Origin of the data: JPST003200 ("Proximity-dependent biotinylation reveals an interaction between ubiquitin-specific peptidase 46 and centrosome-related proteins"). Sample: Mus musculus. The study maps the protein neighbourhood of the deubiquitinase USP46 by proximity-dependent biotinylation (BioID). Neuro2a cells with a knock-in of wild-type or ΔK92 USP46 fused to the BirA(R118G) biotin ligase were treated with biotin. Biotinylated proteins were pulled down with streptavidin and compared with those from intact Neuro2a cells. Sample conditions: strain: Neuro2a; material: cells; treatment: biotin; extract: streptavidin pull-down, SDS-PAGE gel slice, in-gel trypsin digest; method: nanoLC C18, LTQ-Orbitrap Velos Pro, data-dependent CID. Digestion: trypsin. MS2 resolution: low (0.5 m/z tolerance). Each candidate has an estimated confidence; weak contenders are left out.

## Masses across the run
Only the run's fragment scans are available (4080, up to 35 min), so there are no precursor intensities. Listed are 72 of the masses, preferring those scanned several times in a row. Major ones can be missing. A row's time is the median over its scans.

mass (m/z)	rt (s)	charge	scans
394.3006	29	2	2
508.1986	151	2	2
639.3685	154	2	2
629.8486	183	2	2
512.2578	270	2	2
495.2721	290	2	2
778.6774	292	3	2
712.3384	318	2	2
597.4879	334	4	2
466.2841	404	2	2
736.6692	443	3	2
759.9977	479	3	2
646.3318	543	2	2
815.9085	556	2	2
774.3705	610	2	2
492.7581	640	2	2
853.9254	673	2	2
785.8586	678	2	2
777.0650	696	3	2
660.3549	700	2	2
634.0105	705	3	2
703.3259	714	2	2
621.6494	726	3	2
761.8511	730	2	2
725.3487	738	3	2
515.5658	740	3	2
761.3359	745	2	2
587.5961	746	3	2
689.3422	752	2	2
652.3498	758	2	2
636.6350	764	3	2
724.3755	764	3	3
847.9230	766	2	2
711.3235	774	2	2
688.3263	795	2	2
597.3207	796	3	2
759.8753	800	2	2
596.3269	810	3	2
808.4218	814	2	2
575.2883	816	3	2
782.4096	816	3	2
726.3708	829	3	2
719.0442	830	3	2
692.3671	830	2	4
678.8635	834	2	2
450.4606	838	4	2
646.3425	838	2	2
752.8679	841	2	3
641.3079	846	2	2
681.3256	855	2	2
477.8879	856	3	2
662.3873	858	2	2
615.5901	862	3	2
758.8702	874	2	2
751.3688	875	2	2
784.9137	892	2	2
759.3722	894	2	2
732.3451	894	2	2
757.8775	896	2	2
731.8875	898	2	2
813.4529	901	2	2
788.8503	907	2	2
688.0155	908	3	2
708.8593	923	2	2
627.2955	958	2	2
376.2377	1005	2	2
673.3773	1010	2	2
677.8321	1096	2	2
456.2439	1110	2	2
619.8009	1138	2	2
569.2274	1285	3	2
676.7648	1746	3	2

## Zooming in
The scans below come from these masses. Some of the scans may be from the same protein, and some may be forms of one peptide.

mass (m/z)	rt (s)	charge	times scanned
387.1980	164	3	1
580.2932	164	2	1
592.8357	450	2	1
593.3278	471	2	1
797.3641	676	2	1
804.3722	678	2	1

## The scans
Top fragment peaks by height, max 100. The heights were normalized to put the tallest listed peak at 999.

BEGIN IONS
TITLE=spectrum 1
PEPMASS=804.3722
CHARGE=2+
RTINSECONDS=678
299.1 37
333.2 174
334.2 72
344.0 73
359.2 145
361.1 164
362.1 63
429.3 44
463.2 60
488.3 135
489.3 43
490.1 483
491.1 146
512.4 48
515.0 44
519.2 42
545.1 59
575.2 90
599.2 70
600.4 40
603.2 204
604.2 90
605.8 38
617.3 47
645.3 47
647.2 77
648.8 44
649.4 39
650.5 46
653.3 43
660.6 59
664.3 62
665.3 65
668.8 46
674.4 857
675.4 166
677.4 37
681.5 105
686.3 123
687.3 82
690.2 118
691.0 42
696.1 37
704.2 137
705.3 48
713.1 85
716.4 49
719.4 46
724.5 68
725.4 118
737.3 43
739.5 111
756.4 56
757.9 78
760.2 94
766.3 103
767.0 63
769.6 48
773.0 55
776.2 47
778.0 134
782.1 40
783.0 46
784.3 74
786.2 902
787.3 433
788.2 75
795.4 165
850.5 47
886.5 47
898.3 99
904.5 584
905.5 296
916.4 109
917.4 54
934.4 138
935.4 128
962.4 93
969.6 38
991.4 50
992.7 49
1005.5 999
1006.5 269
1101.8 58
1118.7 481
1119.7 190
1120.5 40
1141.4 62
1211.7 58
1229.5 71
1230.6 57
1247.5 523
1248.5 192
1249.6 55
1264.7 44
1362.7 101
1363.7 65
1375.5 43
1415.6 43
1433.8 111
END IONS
Proposed peptide: C[Propionamide]WELTTEGEEIAR
Confidence: 0.70
Could also be: nothing close
Peaks accounted for:
- a(2), 333.2
- y(3), 359.2
- b(2), 361.1
- y(4), 488.3
- y(4) M+1, 489.3
- b(3), 490.1
- b(3) M+1, 491.1
- a(4), 575.2
- y(5)-18, 599.2
- b(4), 603.2
- b(4) M+1, 604.2
- y(5), 617.3
- y(6), 674.4
- y(6) M+1, 675.4
- b(5)-18, 686.3
- b(5), 704.2
- b(5) M+1, 705.3
- precursor-18(2+), 795.4
- y(8), 904.5
- y(8) M+1, 905.5
- b(7)-18, 916.4
- b(7)-18 M+1, 917.4
- b(7), 934.4
- b(8), 991.4
- y(9), 1005.5
- y(9) M+1, 1006.5
- y(10), 1118.7
- y(10) M+1, 1119.7
- b(9), 1120.5
- y(11)-18, 1229.5
- y(11), 1247.5
- y(11) M+1, 1248.5
- b(11), 1362.7
- b(11) M+1, 1363.7
- y(12) or b(12), 1433.8

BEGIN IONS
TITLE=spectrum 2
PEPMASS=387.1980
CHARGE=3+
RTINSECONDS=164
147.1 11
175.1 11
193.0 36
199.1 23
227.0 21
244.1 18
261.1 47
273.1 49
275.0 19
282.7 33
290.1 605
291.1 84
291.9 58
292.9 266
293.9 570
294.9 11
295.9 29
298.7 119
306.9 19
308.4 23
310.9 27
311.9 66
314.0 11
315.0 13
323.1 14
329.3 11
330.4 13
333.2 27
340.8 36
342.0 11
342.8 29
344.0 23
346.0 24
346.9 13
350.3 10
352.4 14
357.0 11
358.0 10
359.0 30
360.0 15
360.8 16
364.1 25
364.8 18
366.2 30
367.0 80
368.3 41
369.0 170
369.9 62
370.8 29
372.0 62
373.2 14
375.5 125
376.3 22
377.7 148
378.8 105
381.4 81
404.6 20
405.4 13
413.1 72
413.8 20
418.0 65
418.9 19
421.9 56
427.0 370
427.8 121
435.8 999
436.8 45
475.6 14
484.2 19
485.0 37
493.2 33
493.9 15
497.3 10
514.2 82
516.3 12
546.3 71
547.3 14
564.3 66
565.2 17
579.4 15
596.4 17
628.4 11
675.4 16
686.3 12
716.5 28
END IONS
Proposed peptide: KRVPDHHPC[Propionamide]
Confidence: 0.90
Could also be: nothing close
Peaks accounted for:
- y(1), 193.0
- y(4)(2+), 282.7
- y(2), 290.1
- b(5)(2+), 298.7
- b(3)-18, 366.2
- precursor-18(3+), 381.4
- y(3), 427.0
- b(7)(2+), 435.8
- y(4), 564.3
- y(4) M+1, 565.2

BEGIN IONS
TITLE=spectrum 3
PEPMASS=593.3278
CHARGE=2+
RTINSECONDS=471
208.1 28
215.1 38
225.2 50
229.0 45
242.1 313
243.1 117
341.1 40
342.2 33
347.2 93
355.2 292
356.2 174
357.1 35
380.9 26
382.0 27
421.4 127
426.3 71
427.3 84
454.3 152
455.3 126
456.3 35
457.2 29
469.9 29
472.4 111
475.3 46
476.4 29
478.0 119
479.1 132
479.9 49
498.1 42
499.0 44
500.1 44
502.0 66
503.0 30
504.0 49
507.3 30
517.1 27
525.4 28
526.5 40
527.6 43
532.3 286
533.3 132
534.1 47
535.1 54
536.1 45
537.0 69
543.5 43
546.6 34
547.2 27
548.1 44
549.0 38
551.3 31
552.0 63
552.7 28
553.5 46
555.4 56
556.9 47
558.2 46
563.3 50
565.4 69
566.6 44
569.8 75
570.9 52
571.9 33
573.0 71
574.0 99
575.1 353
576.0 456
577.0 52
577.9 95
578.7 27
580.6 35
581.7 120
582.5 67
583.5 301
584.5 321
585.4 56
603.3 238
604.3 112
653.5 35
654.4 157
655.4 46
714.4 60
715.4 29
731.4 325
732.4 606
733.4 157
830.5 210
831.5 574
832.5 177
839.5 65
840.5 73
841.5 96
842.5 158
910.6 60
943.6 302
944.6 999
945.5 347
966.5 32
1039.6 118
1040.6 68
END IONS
Proposed peptide: LQLVQ[Deamidated]AGQAEK
Confidence: 0.98
Could also be: nothing close
Peaks accounted for:
- b(2)-17, 225.2
- b(2), 242.1
- y(3), 347.2
- b(3), 355.2
- a(4), 426.3
- b(4), 454.3
- y(4), 475.3
- y(5), 532.3
- y(5) M+1, 533.3
- a(5), 555.4
- b(5)-18, 565.4
- b(5), 583.5
- precursor-18(2+), 584.5
- y(6), 603.3
- y(6) M+1, 604.3
- b(6), 654.4
- b(6) M+1, 655.4
- y(7)-18, 714.4
- y(7), 732.4
- y(7) M+1, 733.4
- y(8), 831.5
- y(8) M+1, 832.5
- b(8), 839.5
- b(9), 910.6
- y(9), 944.6
- y(9) M+1, 945.5
- b(10), 1039.6
- b(10) M+1, 1040.6

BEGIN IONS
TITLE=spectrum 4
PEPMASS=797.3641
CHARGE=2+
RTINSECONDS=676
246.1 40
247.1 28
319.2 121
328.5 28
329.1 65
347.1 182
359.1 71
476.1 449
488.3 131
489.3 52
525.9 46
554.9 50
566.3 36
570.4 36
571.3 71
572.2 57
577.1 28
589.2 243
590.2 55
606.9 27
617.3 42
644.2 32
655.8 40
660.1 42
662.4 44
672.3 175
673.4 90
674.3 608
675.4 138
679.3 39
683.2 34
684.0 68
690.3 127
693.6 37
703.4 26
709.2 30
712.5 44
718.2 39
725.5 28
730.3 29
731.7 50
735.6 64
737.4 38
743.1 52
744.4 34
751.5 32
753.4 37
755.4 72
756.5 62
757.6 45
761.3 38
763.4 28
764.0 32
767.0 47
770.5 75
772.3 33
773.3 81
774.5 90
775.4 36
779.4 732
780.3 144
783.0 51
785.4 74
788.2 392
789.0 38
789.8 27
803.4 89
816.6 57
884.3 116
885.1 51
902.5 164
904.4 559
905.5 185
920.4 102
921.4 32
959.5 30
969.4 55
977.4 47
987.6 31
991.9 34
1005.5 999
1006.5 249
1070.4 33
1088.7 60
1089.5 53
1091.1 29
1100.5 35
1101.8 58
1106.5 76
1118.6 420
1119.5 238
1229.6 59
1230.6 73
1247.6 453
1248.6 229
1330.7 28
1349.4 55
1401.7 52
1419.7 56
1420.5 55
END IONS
Proposed peptide: C[Carbamidomethyl]WELTTEGEEIAR
Confidence: 0.99
Could also be: nothing close
Peaks accounted for:
- y(2), 246.1
- a(2), 319.2
- b(2)-18, 329.1
- b(2), 347.1
- y(3), 359.1
- b(3), 476.1
- y(4), 488.3
- y(4) M+1, 489.3
- b(4)-18, 571.3
- b(4), 589.2
- b(4) M+1, 590.2
- y(5), 617.3
- b(5)-18, 672.3
- b(5)-18 M+1, 673.4
- y(6), 674.3
- y(6) M+1, 675.4
- b(5), 690.3
- a(6), 763.4
- b(6)-18, 773.3
- y(7)-18, 785.4
- precursor-18(2+), 788.2
- y(7), 803.4
- b(7)-18, 902.5
- y(8), 904.4
- y(8) M+1, 905.5
- b(7), 920.4
- b(7) M+1, 921.4
- b(8)-18, 959.5
- b(8), 977.4
- y(9), 1005.5
- y(9) M+1, 1006.5
- y(10)-18, 1100.5
- b(9), 1106.5
- y(10), 1118.6
- y(10) M+1, 1119.5
- y(11)-18, 1229.6
- y(11)-17, 1230.6
- y(11), 1247.6
- y(11) M+1, 1248.6
- b(12), 1419.7
- b(12) M+1, 1420.5

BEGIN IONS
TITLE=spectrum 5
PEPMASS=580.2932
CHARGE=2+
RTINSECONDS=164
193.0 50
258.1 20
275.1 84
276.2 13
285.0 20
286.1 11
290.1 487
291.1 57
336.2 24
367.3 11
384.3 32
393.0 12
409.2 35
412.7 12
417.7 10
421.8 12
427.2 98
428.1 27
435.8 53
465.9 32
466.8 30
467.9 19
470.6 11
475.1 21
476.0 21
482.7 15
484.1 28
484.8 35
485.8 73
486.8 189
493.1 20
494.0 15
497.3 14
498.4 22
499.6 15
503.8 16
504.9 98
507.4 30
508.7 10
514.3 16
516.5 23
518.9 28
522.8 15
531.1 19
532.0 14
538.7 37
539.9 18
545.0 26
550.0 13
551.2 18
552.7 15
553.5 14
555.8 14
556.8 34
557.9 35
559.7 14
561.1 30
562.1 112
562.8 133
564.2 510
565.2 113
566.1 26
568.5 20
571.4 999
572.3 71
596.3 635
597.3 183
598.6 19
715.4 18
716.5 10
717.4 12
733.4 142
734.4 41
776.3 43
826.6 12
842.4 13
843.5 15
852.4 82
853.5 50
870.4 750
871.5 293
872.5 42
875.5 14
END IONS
Same neutral mass as scan 2, in a different charge state and at about the same time. Recurring here: that scan's y(1), y(2), y(3) and y(4).
Proposed peptide: KRVPDHHPC[Propionamide]
Confidence: 0.90
Could also be: nothing close
Peaks accounted for:
- y(1), 193.0
- y(2), 290.1
- b(3), 384.3
- y(3)-18, 409.2
- y(3), 427.2
- y(3) M+1, 428.1
- y(4), 564.2
- y(4) M+1, 565.2
- precursor-18(2+), 571.4
- b(5), 596.3
- b(5) M+1, 597.3
- b(6), 733.4
- b(6) M+1, 734.4
- y(6), 776.3
- b(7)-18, 852.4
- b(7), 870.4
- b(7) M+1, 871.5

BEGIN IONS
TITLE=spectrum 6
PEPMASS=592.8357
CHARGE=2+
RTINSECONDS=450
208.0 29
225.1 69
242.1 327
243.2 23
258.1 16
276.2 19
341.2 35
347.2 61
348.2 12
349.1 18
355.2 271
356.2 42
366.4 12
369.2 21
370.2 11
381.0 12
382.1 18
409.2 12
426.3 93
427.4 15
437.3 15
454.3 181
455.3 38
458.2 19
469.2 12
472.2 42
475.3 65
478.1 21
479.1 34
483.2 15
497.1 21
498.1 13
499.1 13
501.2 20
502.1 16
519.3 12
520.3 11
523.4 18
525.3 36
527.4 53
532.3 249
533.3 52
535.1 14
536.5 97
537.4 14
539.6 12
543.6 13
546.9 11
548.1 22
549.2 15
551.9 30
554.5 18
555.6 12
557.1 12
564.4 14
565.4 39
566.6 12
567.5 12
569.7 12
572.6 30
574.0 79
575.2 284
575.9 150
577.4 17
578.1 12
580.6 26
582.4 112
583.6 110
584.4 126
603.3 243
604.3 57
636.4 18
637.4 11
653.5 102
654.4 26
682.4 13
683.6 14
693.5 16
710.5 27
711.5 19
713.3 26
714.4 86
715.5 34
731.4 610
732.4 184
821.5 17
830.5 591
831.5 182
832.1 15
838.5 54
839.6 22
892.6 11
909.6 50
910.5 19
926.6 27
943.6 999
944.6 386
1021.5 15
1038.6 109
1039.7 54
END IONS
Compared with scan 3, this peptide measures about 0.98 Da lighter. Shared peaks include that scan's b(2), b(3), b(4), y(3), y(4), y(5) and y(6).
Proposed peptide: LQLVQAGQAEK
Confidence: 0.99
Could also be: nothing close
Peaks accounted for:
- b(2)-17, 225.1
- b(2), 242.1
- y(3), 347.2
- b(3), 355.2
- b(3) M+1, 356.2
- a(4), 426.3
- b(4), 454.3
- b(4) M+1, 455.3
- y(4), 475.3
- y(5), 532.3
- y(5) M+1, 533.3
- y(10)(2+), 536.5
- b(5)-17, 565.4
- b(5), 582.4
- y(6), 603.3
- y(6) M+1, 604.3
- b(6), 653.5
- b(6) M+1, 654.4
- b(7), 710.5
- y(7)-18, 713.3
- y(7)-17, 714.4
- y(7)-17 M+1, 715.5
- y(7), 731.4
- y(7) M+1, 732.4
- y(8), 830.5
- y(8) M+1, 831.5
- b(8), 838.5
- b(8) M+1, 839.6
- b(9), 909.6
- b(9) M+1, 910.5
- y(9)-17, 926.6
- y(9), 943.6
- y(9) M+1, 944.6
- b(10), 1038.6
- b(10) M+1, 1039.7

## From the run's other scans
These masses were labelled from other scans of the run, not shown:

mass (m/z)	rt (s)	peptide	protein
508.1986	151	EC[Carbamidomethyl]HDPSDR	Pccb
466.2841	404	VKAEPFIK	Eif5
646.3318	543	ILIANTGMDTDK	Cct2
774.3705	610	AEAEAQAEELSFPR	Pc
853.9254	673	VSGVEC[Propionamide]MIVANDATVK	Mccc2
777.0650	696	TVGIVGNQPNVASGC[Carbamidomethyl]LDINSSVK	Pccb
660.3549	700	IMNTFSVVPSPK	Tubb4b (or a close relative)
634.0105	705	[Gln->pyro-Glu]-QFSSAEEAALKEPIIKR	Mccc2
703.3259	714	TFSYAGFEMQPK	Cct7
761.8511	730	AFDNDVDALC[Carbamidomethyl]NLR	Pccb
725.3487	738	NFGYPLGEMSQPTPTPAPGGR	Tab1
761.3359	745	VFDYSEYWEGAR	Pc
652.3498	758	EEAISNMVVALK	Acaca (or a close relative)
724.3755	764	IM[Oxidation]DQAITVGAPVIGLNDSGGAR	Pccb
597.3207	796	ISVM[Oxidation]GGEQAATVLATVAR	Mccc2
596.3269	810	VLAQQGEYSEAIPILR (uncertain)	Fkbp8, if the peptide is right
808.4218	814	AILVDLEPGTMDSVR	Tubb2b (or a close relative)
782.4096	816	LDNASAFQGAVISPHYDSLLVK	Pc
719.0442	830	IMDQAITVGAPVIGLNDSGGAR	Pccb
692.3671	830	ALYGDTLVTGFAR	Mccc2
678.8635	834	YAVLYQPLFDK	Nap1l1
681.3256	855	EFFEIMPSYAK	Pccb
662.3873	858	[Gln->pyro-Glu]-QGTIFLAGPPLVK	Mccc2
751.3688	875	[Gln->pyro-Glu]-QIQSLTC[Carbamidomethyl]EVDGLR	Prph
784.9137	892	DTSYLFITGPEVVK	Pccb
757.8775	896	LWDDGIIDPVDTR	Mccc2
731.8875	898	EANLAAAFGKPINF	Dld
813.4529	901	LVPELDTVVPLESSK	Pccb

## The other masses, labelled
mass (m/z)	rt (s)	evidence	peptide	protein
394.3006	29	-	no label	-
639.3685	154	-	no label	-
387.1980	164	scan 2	KRVPDHHPC[Propionamide]	Cct2
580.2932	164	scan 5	KRVPDHHPC[Propionamide]	Cct2
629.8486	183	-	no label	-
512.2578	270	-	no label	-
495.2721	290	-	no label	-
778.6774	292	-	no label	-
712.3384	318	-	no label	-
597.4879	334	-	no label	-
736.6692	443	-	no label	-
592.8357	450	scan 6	LQLVQAGQAEK	Farsa
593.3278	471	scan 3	LQLVQ[Deamidated]AGQAEK	Farsa
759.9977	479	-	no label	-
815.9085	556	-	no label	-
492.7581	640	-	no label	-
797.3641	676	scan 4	C[Carbamidomethyl]WELTTEGEEIAR	Farsa
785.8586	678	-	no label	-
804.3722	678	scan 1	C[Propionamide]WELTTEGEEIAR (uncertain)	Farsa, if the peptide is right
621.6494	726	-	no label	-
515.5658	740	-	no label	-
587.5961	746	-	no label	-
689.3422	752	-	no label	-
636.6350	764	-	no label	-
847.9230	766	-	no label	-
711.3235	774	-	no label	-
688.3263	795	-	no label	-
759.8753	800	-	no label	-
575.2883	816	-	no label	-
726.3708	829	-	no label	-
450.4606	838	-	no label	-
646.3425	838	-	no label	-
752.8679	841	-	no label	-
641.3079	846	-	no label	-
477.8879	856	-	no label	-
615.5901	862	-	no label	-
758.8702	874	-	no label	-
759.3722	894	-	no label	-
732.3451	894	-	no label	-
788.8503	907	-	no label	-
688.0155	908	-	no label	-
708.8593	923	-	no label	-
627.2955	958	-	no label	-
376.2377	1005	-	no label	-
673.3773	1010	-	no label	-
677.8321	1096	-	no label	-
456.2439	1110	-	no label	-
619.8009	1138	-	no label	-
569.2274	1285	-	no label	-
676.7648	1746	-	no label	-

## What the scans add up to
- Scans 3, 4 and 6: 2 peptides of Phenylalanine--tRNA ligase alpha subunit (Farsa, Q8C0C7). These scans cover residues 60-72 and 140-150 of its 508 residues. Scan 1 may belong here too.